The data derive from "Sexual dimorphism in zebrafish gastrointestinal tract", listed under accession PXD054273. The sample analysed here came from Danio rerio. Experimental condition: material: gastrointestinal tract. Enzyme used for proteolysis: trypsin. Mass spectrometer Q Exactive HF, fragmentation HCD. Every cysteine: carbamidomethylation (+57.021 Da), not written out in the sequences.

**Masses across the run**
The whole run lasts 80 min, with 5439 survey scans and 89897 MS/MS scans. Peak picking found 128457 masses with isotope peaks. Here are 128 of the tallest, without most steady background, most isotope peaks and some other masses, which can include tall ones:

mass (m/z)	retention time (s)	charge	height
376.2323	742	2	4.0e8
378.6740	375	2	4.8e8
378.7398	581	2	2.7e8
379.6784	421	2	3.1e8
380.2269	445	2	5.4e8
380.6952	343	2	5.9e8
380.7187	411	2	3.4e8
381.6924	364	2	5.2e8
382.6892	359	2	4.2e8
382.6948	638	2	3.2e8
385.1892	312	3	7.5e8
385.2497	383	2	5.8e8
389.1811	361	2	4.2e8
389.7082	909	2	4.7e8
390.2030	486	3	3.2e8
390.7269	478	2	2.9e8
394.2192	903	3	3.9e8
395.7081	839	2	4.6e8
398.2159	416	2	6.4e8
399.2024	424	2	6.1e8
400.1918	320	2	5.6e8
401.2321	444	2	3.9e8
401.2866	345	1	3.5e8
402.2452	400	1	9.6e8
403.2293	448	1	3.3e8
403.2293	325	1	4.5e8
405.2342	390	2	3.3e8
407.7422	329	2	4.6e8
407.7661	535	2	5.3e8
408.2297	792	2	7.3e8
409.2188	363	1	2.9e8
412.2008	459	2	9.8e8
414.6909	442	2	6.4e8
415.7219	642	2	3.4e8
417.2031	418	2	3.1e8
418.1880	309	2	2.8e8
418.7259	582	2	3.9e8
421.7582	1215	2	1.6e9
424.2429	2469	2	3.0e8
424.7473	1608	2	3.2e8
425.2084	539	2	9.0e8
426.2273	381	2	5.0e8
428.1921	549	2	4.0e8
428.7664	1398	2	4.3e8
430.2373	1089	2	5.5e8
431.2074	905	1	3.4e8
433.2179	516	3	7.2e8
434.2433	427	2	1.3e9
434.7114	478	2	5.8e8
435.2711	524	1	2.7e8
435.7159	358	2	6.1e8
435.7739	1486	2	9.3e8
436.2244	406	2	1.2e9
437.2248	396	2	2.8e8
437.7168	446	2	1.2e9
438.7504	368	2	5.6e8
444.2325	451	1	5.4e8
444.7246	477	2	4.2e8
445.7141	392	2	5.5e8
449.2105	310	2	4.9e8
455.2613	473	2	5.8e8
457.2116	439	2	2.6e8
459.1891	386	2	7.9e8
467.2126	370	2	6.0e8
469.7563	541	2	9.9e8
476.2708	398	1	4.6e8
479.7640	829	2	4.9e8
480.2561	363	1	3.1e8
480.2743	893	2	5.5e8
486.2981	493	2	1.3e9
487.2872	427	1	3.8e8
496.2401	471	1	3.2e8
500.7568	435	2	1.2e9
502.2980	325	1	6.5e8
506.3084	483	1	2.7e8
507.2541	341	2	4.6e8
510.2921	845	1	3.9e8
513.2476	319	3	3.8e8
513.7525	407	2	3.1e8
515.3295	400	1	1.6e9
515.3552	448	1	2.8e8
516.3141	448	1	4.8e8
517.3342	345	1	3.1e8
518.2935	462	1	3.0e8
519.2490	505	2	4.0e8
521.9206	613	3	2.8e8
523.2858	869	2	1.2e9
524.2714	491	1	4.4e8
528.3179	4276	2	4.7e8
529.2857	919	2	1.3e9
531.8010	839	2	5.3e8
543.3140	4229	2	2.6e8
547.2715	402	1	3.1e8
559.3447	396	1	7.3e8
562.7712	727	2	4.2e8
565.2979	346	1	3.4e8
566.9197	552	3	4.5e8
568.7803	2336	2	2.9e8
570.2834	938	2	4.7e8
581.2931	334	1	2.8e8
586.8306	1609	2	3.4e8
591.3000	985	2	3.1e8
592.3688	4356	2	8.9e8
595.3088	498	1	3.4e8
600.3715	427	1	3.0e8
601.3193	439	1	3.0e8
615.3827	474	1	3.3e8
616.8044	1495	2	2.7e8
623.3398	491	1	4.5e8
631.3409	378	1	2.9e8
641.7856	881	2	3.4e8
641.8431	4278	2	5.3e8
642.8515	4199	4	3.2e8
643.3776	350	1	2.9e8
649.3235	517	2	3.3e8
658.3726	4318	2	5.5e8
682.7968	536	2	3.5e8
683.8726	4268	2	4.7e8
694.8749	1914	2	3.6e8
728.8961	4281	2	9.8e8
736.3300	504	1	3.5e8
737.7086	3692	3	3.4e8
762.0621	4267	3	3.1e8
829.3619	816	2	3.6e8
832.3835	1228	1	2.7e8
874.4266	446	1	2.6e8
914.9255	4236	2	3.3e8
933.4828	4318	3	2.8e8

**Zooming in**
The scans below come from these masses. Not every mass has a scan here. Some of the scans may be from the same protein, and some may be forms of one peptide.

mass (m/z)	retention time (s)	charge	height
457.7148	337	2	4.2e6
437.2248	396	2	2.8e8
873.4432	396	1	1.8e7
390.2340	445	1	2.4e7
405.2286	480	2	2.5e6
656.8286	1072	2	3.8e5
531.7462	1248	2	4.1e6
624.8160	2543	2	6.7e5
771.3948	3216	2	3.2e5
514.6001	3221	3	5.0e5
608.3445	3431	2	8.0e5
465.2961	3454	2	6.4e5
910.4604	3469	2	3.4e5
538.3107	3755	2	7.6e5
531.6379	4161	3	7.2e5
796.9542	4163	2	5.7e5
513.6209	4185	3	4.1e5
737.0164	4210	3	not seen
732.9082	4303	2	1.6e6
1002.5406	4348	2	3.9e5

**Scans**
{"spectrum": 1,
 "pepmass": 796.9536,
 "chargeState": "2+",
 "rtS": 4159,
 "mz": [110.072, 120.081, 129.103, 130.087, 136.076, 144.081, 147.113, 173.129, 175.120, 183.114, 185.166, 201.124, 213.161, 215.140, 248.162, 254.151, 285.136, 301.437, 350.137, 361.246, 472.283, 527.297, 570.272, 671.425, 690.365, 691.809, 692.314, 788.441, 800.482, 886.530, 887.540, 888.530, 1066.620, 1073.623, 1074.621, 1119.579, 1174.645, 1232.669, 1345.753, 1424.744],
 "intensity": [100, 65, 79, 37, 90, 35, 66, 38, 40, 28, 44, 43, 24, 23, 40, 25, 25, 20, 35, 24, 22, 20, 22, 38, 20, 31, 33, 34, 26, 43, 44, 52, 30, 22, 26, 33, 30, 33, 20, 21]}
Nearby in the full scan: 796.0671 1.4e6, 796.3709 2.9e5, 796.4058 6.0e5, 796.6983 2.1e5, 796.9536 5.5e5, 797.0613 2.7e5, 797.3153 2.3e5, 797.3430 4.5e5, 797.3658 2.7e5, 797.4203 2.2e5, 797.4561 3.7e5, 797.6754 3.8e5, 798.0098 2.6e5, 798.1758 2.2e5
Annotation: {"y1 +K": 147.113, "y2 +T": 248.162, "y3 +L": 361.246, "y10": 1066.620, "b6": 527.297, "b7 +Y": 690.365, "b12": 1119.579, "b13 +L": 1232.669, "b14 +L": 1345.753, "y1-H2O": 129.103, "y1-NH3": 130.087, "y9-NH3": 886.530, "precursor-NH3++": 788.441, "imm. Y": 136.076, "y9-NH3 13C": 887.540}
Top hit: KGGGQVYATLSGLLTK [0.90]
Protein: Proteasome subunit beta (psmb9a, Q9PUS3)

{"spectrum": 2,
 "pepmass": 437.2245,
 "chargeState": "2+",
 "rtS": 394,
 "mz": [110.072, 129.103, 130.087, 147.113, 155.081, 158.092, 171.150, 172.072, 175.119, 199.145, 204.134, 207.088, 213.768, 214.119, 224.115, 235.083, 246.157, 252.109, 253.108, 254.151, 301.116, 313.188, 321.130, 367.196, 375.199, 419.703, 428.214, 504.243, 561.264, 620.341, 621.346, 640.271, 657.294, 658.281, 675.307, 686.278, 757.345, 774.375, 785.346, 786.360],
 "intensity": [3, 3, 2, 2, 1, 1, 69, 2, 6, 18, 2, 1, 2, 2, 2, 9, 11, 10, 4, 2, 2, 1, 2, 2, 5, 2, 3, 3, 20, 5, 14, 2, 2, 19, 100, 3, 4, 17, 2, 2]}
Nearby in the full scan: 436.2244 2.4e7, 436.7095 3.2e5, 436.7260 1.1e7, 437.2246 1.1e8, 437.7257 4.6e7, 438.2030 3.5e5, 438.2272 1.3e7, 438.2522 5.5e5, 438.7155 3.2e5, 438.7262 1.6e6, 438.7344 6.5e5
Annotation: {"y1 +R": 175.119, "y2 +A": 246.157, "y3 +E": 375.199, "y4 +E": 504.243, "y5 +G": 561.264, "y6 +N": 675.307, "y7 +V": 774.375, "b2 +VV": 199.145, "b3 +N": 313.188, "y1-NH3": 158.092, "y6-H2O": 657.294, "y6-NH3": 658.281, "y7-NH3": 757.345, "a2": 171.150, "internal NG": 172.072, "internal VN": 214.119, "internal NGE": 301.116}
Top hit: VVNGEEAR [0.90]

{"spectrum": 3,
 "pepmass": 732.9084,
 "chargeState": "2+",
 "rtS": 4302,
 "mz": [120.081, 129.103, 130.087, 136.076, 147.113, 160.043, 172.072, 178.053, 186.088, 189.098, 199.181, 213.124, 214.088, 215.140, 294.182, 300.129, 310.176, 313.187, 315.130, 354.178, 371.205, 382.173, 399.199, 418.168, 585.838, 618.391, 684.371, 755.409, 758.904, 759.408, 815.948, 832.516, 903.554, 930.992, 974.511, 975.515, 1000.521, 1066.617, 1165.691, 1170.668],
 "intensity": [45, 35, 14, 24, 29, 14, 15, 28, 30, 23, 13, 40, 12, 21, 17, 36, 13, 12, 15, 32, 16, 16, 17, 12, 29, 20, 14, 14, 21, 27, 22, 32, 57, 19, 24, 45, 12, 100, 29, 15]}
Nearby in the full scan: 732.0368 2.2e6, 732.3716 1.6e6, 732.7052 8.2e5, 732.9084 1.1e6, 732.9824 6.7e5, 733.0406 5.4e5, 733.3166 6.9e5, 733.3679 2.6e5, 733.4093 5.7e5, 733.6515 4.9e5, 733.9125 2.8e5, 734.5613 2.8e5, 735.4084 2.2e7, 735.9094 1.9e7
Compared with scan 1, the neutral mass is about 128.09 Da lighter. Recurring here: scan 1's y1 and y10. Moved by the same mass: that scan's b6 to 399.199 (b5 here).
Annotation: {"y1 +K": 147.113, "y8": 832.516, "y9 +A": 903.554, "y10 +Y": 1066.617, "y11 +V": 1165.691, "b3 +GGG": 172.072, "b4 +Q": 300.129, "b5 +V": 399.199, "y1-H2O": 129.103, "y1-NH3": 130.087, "b5-NH3": 382.173, "a5": 371.205, "imm. Y": 136.076}
Top hit: GGGQVYATLSGLLTK [0.99]
Protein: Proteasome subunit beta (psmb9a, Q9PUS3)

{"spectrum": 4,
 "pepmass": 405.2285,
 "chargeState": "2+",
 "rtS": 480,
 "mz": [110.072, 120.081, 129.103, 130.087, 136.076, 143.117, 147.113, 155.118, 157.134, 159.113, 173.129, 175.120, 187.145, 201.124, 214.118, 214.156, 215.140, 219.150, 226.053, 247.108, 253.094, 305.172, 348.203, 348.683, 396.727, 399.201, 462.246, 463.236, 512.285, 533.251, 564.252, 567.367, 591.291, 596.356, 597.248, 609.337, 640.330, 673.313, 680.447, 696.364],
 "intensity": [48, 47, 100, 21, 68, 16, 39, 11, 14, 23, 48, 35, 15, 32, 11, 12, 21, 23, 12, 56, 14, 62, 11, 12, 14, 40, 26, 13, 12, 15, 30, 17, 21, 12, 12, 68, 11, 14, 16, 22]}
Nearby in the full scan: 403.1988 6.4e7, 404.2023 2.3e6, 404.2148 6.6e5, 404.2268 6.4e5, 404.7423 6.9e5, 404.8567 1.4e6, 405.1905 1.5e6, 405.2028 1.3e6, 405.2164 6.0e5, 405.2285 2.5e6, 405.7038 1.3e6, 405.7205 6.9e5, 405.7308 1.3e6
Annotation: {"y1 +K": 147.113, "y3 +HD": 399.201, "y4 +L": 512.285, "y5 +P": 609.337, "y5++": 305.172, "y6 +S": 696.364, "b2 +LS": 201.124, "y1-H2O": 129.103, "y1-NH3": 130.087, "a2": 173.129, "internal PLH": 348.203, "imm. H": 110.072}
Top hit: LSPLHDK [0.90]
Protein: Proteasome subunit beta (psmb9a, Q9PUS3)

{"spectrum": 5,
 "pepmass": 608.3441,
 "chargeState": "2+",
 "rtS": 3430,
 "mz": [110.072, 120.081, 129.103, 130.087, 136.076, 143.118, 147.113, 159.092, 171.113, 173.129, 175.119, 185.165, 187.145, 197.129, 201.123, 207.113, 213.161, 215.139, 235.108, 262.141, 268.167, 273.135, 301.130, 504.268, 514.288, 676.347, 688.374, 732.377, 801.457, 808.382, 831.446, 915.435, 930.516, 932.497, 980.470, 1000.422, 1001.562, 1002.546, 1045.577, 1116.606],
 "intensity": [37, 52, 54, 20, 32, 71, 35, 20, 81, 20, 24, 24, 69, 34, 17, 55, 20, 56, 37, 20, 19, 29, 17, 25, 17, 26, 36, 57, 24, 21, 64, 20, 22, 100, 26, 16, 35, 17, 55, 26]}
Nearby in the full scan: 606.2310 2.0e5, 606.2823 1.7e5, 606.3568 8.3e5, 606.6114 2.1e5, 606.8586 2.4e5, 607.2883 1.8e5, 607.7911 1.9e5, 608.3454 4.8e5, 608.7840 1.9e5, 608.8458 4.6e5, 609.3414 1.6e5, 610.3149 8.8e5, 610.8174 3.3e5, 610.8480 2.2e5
Annotation: {"y1 +K": 147.113, "y2 +D": 262.141, "y4 +LE": 504.268, "y6 +EV": 732.377, "y7 +V": 831.446, "y8 +T": 932.497, "y9 +L": 1045.577, "y10 +A": 1116.606, "b2 +VA": 171.113, "y1-H2O": 129.103, "y1-NH3": 130.087, "y9-H2O++": 514.288, "a2": 143.118}
Top hit: VALTVEVLEDK [0.99]
Protein: Leukotriene A(4) hydrolase (lta4h, Q6NUX4)

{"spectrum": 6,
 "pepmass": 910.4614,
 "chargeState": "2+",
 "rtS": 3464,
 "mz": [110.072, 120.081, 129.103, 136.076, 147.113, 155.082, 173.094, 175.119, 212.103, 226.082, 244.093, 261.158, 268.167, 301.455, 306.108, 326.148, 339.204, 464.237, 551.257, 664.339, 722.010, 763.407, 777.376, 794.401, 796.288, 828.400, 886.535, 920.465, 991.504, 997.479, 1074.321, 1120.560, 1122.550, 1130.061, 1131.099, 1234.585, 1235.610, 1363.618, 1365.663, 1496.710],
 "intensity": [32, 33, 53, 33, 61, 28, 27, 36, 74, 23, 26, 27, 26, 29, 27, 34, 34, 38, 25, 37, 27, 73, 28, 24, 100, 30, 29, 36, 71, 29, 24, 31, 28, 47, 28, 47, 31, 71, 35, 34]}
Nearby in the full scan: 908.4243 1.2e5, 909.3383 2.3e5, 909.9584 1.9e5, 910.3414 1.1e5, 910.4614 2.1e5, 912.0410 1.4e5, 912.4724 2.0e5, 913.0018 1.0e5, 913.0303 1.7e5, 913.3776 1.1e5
Annotation: {"y1 +K": 147.113, "y7": 920.465, "y8 +A": 991.504, "y9 +E": 1120.560, "y10 +N": 1234.585, "y11 +E": 1363.618, "b8": 828.400, "y1-H2O": 129.103, "b3-H2O": 268.167, "b4-H2O": 339.204}
Top hit: IATAVENEACNCLLLK isolated at M+1 [0.90]
Protein: phosphopyruvate hydratase (eno1b, Q6PC89)

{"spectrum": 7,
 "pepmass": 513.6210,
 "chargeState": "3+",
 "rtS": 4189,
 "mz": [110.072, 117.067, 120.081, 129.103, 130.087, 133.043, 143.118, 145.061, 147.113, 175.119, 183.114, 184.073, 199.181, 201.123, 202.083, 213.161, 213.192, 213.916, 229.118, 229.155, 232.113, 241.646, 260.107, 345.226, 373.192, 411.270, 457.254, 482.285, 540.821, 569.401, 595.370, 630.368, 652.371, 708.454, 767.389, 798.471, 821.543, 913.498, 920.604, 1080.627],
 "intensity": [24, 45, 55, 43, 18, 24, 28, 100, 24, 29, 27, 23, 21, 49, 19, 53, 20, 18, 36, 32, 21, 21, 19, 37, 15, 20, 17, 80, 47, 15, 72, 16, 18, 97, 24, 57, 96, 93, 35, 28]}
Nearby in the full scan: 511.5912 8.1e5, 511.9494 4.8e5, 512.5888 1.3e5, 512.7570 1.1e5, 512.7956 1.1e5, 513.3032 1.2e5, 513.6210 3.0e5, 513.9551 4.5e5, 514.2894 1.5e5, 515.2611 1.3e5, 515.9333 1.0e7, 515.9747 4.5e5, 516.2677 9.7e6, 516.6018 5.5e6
Annotation: {"y1 +R": 175.119, "y3 +GI": 345.226, "y4 +H": 482.285, "y4++": 241.646, "y5 +L": 595.370, "y6 +L": 708.454, "y7 +L": 821.543, "y7++": 411.270, "y8 +V": 920.604, "y9 +C": 1080.627, "y9++": 540.821, "b2 +SG": 145.061, "a2": 117.067, "internal GSG-H2O": 184.073, "internal GSG": 202.083, "internal VL": 213.161, "internal CV-CO": 232.113, "internal CV": 260.107, "internal LCV": 373.192, "imm. H": 110.072, "imm. C(cam)": 133.043}
Top hit: SGSGGLCVLLLHGIR [0.99]
Protein: Putative protein-lysine deacylase ABHD14B (abhd14b, Q7T387)

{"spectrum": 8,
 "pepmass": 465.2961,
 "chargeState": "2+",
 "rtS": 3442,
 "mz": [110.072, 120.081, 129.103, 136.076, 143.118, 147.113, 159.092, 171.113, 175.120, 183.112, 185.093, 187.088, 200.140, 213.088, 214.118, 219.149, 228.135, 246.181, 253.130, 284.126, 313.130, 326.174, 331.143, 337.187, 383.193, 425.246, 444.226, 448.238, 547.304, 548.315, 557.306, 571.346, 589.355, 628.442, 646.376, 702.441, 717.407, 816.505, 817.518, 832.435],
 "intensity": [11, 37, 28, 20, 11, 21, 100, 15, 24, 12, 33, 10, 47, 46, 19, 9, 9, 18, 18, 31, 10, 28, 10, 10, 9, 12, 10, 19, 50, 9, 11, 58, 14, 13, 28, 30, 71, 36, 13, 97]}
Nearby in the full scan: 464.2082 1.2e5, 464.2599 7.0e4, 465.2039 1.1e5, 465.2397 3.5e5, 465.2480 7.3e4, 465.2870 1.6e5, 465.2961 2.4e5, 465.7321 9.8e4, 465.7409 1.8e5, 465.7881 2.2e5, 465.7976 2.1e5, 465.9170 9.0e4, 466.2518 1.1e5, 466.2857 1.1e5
Annotation: {"y1 +K": 147.113, "y6": 628.442, "y8 +GM": 816.505, "b2 +IG": 171.113, "b5 +MAA": 444.226, "b6 +I": 557.306, "y1-H2O": 129.103, "a2": 143.118}
Top hit: IGMAAIILK [0.90]
Protein: long-chain-fatty-acid--CoA ligase (slc27a2b, F6NGD6)

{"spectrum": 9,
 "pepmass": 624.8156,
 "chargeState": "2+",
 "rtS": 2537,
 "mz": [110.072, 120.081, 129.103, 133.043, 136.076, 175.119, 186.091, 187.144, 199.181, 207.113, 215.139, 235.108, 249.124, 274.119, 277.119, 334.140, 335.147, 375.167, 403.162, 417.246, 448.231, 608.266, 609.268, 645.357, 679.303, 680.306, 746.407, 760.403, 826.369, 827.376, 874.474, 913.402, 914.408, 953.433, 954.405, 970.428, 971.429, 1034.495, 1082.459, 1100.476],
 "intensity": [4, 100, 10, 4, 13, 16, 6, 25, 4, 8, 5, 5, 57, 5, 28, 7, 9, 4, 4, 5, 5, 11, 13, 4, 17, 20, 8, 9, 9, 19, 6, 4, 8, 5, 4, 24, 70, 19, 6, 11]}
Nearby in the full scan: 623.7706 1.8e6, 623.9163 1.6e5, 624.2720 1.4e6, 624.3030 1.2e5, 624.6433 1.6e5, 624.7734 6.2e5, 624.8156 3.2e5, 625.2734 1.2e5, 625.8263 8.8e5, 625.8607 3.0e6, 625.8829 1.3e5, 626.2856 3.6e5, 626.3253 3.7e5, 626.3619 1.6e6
Annotation: {"y1 +R": 175.119, "y3 +LE": 417.246, "y5 +LD": 645.357, "y6 +T": 746.407, "y8 +CQ": 1034.495, "b2 +TI": 215.139, "b3 +C": 375.167, "a2": 187.144, "imm. C(cam)": 133.043}
Top hit: TICQTLDLER [0.99]
Protein: Protein DEK isoform X1 (dek, A0AC58HHC0)

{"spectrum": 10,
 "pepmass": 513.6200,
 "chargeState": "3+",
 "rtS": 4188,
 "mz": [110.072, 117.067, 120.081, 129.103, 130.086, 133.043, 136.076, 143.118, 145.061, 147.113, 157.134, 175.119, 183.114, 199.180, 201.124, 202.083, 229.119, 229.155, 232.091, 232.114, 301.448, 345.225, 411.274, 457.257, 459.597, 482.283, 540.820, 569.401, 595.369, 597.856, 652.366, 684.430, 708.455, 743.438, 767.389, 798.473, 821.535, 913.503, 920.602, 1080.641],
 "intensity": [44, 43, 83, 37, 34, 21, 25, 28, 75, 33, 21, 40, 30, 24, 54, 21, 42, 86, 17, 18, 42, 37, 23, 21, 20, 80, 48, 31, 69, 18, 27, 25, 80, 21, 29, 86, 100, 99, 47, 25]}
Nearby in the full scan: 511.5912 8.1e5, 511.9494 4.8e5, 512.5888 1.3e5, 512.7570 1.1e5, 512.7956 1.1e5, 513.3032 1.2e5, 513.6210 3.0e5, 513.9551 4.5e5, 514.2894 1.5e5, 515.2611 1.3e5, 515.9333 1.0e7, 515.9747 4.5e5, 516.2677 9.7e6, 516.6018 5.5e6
Same precursor as scan 7 and at about the same time. Shared peaks include that scan's y4, y5, y6, y7, y7++, y8, y9 and y9++.
Annotation: {"y1 +R": 175.119, "y3 +GI": 345.225, "y4 +H": 482.283, "y5 +L": 595.369, "y6 +L": 708.455, "y7 +L": 821.535, "y7++": 411.274, "y8 +V": 920.602, "y9 +C": 1080.641, "y9++": 540.820, "b2 +SG": 145.061, "b3 +S": 232.091, "a2": 117.067, "internal GSG": 202.083, "imm. H": 110.072, "imm. C(cam)": 133.043}
Top hit: SGSGGLCVLLLHGIR [0.99]
Protein: Putative protein-lysine deacylase ABHD14B (abhd14b, Q7T387)

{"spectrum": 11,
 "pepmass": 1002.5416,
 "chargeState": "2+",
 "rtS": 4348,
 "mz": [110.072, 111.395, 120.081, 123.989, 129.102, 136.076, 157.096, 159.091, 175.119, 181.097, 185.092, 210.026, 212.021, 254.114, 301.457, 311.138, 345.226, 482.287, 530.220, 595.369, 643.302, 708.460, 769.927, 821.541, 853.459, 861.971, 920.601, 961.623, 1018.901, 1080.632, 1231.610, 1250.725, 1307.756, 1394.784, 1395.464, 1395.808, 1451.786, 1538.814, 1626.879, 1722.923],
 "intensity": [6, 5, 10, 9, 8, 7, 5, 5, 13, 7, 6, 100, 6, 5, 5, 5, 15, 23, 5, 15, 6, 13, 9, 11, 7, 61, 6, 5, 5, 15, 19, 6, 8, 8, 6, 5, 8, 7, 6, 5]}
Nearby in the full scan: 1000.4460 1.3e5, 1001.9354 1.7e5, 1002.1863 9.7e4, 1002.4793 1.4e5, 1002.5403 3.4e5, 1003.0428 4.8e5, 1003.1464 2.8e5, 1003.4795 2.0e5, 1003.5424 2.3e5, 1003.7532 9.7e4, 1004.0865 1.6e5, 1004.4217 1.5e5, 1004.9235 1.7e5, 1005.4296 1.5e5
Relative to scan 7, the neutral mass is about 465.23 Da heavier. Recurring here: that scan's y1, y3, y4, y5, y6, y7, y8 and y9.
Annotation: {"y1 +R": 175.119, "y3 +GI": 345.226, "y4 +H": 482.287, "y5 +L": 595.369, "y6 +L": 708.460, "y7 +L": 821.541, "y8 +V": 920.601, "y9 +C": 1080.632, "y11 +GL": 1250.725, "y12 +G": 1307.756, "y13 +S": 1394.784, "y15++ +SG": 769.927, "y17 +PS": 1722.923, "y17++": 861.971, "y17-NH3++": 853.459, "internal PS-CO": 157.096, "internal PS": 185.092, "imm. H": 110.072}
Top hit: [-17.0265]-QAVPSSGSGGLCVLLLHGIR [0.99]
Protein: Putative protein-lysine deacylase ABHD14B (abhd14b, Q7T387)

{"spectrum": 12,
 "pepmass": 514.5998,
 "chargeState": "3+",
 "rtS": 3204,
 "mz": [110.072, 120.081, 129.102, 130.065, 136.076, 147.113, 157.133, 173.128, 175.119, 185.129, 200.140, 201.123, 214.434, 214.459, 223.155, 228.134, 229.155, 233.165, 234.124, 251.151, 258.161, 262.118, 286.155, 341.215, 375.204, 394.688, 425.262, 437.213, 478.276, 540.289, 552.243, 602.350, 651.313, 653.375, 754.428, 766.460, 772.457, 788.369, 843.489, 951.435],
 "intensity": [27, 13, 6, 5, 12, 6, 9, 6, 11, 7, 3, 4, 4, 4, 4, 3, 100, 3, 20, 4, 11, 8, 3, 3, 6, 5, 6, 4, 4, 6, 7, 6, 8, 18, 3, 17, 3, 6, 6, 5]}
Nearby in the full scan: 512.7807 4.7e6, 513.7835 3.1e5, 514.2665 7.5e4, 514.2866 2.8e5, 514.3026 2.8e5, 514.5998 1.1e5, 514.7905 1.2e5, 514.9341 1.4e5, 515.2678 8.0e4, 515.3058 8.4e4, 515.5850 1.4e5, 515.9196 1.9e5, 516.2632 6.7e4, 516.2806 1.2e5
Annotation: {"y1 +R": 175.119, "y3 +FD": 437.213, "y4 +D": 552.243, "y5 +V": 651.313, "y6 +H": 788.369, "y6++": 394.688, "y7 +Y": 951.435, "b2 +HL": 251.151, "b4 +NL": 478.276, "b6 +IY": 754.428, "a2": 223.155, "imm. H": 110.072, "imm. F": 120.081, "imm. Y": 136.076}
Top hit: HLNLIYHVDFDR [0.99]
Protein: Leukotriene A(4) hydrolase (lta4h, Q6NUX4)
Probably mixed in: NFILDHLR [z=2] - b2 262.118, b3 375.204, y3 425.262, y4 540.289, y5 653.375, y6 766.460

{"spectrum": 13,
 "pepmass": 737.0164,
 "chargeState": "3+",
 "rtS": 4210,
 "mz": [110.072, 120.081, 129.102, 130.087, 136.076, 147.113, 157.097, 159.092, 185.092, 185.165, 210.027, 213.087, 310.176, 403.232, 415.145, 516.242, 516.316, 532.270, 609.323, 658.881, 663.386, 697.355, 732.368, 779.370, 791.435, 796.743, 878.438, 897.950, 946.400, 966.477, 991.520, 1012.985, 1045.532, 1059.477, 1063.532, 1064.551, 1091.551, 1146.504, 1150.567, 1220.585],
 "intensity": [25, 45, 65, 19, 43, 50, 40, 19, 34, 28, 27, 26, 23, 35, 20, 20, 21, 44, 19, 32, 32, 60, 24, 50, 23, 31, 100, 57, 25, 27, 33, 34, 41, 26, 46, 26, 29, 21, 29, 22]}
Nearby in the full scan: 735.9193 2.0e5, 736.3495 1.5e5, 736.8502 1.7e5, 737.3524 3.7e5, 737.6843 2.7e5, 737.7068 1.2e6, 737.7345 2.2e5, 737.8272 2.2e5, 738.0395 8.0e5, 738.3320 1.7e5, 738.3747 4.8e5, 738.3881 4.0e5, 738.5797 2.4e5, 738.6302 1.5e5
Annotation: {"y1 +K": 147.113, "y2 +Y": 310.176, "y5 +ADL": 609.323, "y8 +DEL": 966.477, "y9 +P": 1063.532, "y9++": 532.270, "y10 +S": 1150.567, "y15++": 897.950, "y17++ +DD": 1012.985, "b2 +SP": 185.092, "b4 +DD": 415.145, "b8": 946.400, "b9 +I": 1059.477, "b10 +S": 1146.504, "y1-H2O": 129.102, "y1-NH3": 130.087, "y9-H2O": 1045.532, "a2": 157.097, "internal PD": 213.087, "internal PDRYIS": 732.368, "imm. Y": 136.076}
Top hit: SPDDPDRYISPDELADLYK [0.99]
Protein: phosphopyruvate hydratase (eno1b, Q6PC89)
Probably mixed in: LGEHNIDVLEGNEQFINAAK [z=3] - y4 403.232, y5 516.316, y6 663.386, b7 779.370, b8 878.438, b9 991.520, y10 1091.551, y11 1220.585

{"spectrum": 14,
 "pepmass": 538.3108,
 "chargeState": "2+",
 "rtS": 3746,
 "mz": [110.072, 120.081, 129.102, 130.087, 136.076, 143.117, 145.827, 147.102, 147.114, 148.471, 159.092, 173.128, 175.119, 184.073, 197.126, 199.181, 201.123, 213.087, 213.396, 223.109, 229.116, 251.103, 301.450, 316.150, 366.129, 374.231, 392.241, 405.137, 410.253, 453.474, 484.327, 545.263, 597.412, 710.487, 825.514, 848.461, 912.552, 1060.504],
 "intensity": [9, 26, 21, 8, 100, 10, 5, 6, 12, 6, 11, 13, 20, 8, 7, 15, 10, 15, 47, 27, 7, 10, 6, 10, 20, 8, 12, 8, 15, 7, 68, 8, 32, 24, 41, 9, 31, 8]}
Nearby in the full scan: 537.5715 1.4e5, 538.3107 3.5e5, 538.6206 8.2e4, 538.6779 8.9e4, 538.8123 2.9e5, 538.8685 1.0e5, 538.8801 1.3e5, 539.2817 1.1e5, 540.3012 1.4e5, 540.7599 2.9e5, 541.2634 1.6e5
Annotation: {"y1 +R": 175.119, "y4 +PLV": 484.327, "y5 +L": 597.412, "y6 +L": 710.487, "y7 +D": 825.514, "y8 +S": 912.552, "b2 +YS": 251.103, "b3 +D": 366.129, "a2": 223.109, "internal DL-CO": 201.123, "internal DL": 229.116, "internal SDL": 316.150, "imm. Y": 136.076}
Top hit: YSDLLPLVR [0.99]
Protein: F-box/LRR-repeat protein 8 (fbxl8, F1QN14)

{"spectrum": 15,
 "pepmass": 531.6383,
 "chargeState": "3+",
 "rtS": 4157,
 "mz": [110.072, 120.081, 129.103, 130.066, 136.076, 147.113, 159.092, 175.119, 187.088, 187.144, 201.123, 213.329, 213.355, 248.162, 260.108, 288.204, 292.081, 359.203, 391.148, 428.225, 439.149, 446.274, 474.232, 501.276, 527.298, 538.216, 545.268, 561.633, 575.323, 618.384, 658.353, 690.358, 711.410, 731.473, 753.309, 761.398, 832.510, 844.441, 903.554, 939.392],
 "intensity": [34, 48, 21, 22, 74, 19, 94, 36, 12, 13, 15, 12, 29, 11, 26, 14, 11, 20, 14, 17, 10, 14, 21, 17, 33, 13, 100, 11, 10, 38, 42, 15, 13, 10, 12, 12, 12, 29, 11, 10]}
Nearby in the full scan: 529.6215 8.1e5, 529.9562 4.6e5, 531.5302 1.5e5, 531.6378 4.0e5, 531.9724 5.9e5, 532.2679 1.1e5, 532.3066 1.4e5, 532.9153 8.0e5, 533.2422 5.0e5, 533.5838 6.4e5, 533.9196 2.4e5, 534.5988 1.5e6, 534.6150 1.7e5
The same neutral mass as scan 1, at another charge and at about the same time. Recurring here: scan 1's b6, b7, y1 and y2.
Annotation: {"y1 +K": 147.113, "y2 +T": 248.162, "y6": 618.384, "y7 +L": 731.473, "y8 +T": 832.510, "y9 +A": 903.554, "b5": 428.225, "b6 +V": 527.298, "b7 +Y": 690.358, "b8 +A": 761.398, "y1-H2O": 129.103, "b9-H2O": 844.441, "imm. Y": 136.076}
Top hit: KGGGQVYATLSGLLTK [0.99]
Protein: Proteasome subunit beta (psmb9a, Q9PUS3)

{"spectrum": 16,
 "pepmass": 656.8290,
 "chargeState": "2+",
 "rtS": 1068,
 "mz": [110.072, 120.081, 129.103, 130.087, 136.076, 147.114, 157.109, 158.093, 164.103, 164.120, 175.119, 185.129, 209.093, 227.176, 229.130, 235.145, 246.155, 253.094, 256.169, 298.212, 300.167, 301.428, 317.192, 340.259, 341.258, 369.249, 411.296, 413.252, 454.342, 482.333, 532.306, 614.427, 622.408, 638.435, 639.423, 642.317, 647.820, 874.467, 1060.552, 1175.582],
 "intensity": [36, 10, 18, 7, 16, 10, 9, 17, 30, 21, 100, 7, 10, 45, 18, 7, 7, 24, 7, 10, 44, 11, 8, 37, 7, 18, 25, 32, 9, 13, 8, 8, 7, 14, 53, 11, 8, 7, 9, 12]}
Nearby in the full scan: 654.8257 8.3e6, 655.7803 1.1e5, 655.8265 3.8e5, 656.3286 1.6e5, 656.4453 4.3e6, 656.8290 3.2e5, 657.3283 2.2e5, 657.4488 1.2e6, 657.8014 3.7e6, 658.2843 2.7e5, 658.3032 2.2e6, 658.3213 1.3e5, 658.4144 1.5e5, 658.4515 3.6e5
Annotation: {"y1 +K": 147.114, "y5": 532.306, "y8 +IND": 874.467, "y10 +SV": 1060.552, "y11 +D": 1175.582, "b2 +HD": 253.094, "y1-H2O": 129.103, "y1-NH3": 130.087, "precursor-H2O++": 647.820, "imm. H": 110.072}
Top hit: HDSVINDLGNTK [0.90]
Protein: EMILIN-1b precursor (emilin1b, A0A8M1NAR4)

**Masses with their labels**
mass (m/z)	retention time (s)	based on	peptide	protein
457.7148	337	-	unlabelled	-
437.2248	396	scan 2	VVNGEEAR	-
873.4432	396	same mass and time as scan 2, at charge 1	VVNGEEAR	-
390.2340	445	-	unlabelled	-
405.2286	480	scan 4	LSPLHDK	psmb9a
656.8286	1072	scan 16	HDSVINDLGNTK	emilin1b
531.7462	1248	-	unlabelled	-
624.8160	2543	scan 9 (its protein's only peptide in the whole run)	TICQTLDLER	dek (rests on one peptide)
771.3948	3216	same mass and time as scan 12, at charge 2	HLNLIYHVDFDR	lta4h
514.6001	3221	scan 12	HLNLIYHVDFDR	lta4h
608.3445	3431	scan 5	VALTVEVLEDK	lta4h
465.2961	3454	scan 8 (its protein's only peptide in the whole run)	IGMAAIILK	slc27a2b (rests on one peptide)
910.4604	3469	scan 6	IATAVENEACNCLLLK isolated at M+1	eno1b
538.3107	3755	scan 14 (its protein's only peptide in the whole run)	YSDLLPLVR	fbxl8 (rests on one peptide)
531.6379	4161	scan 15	KGGGQVYATLSGLLTK	psmb9a
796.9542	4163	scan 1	KGGGQVYATLSGLLTK	psmb9a
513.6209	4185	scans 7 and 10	SGSGGLCVLLLHGIR	abhd14b
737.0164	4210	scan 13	SPDDPDRYISPDELADLYK	eno1b
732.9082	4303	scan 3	GGGQVYATLSGLLTK	psmb9a
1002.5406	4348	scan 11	[-17.0265]-QAVPSSGSGGLCVLLLHGIR	abhd14b

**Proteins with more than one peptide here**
- Scans 1, 3, 4 and 15: 3 peptides of Proteasome subunit beta (psmb9a, Q9PUS3). These scans cover residues 53-59 and 125-140 of its 218 residues.
- Scans 5 and 12: 2 peptides of Leukotriene A(4) hydrolase (lta4h, Q6NUX4). These scans cover residues 20-31 and 38-48 of its 611 residues.
- Scans 6 and 13: 2 peptides of phosphopyruvate hydratase (eno1b, Q6PC89). These scans cover residues 263-281 and 328-343 of its 433 residues.
- Scans 7, 10 and 11: 2 peptides of Putative protein-lysine deacylase ABHD14B (abhd14b, Q7T387). These scans cover residues 25-44 of its 213 residues.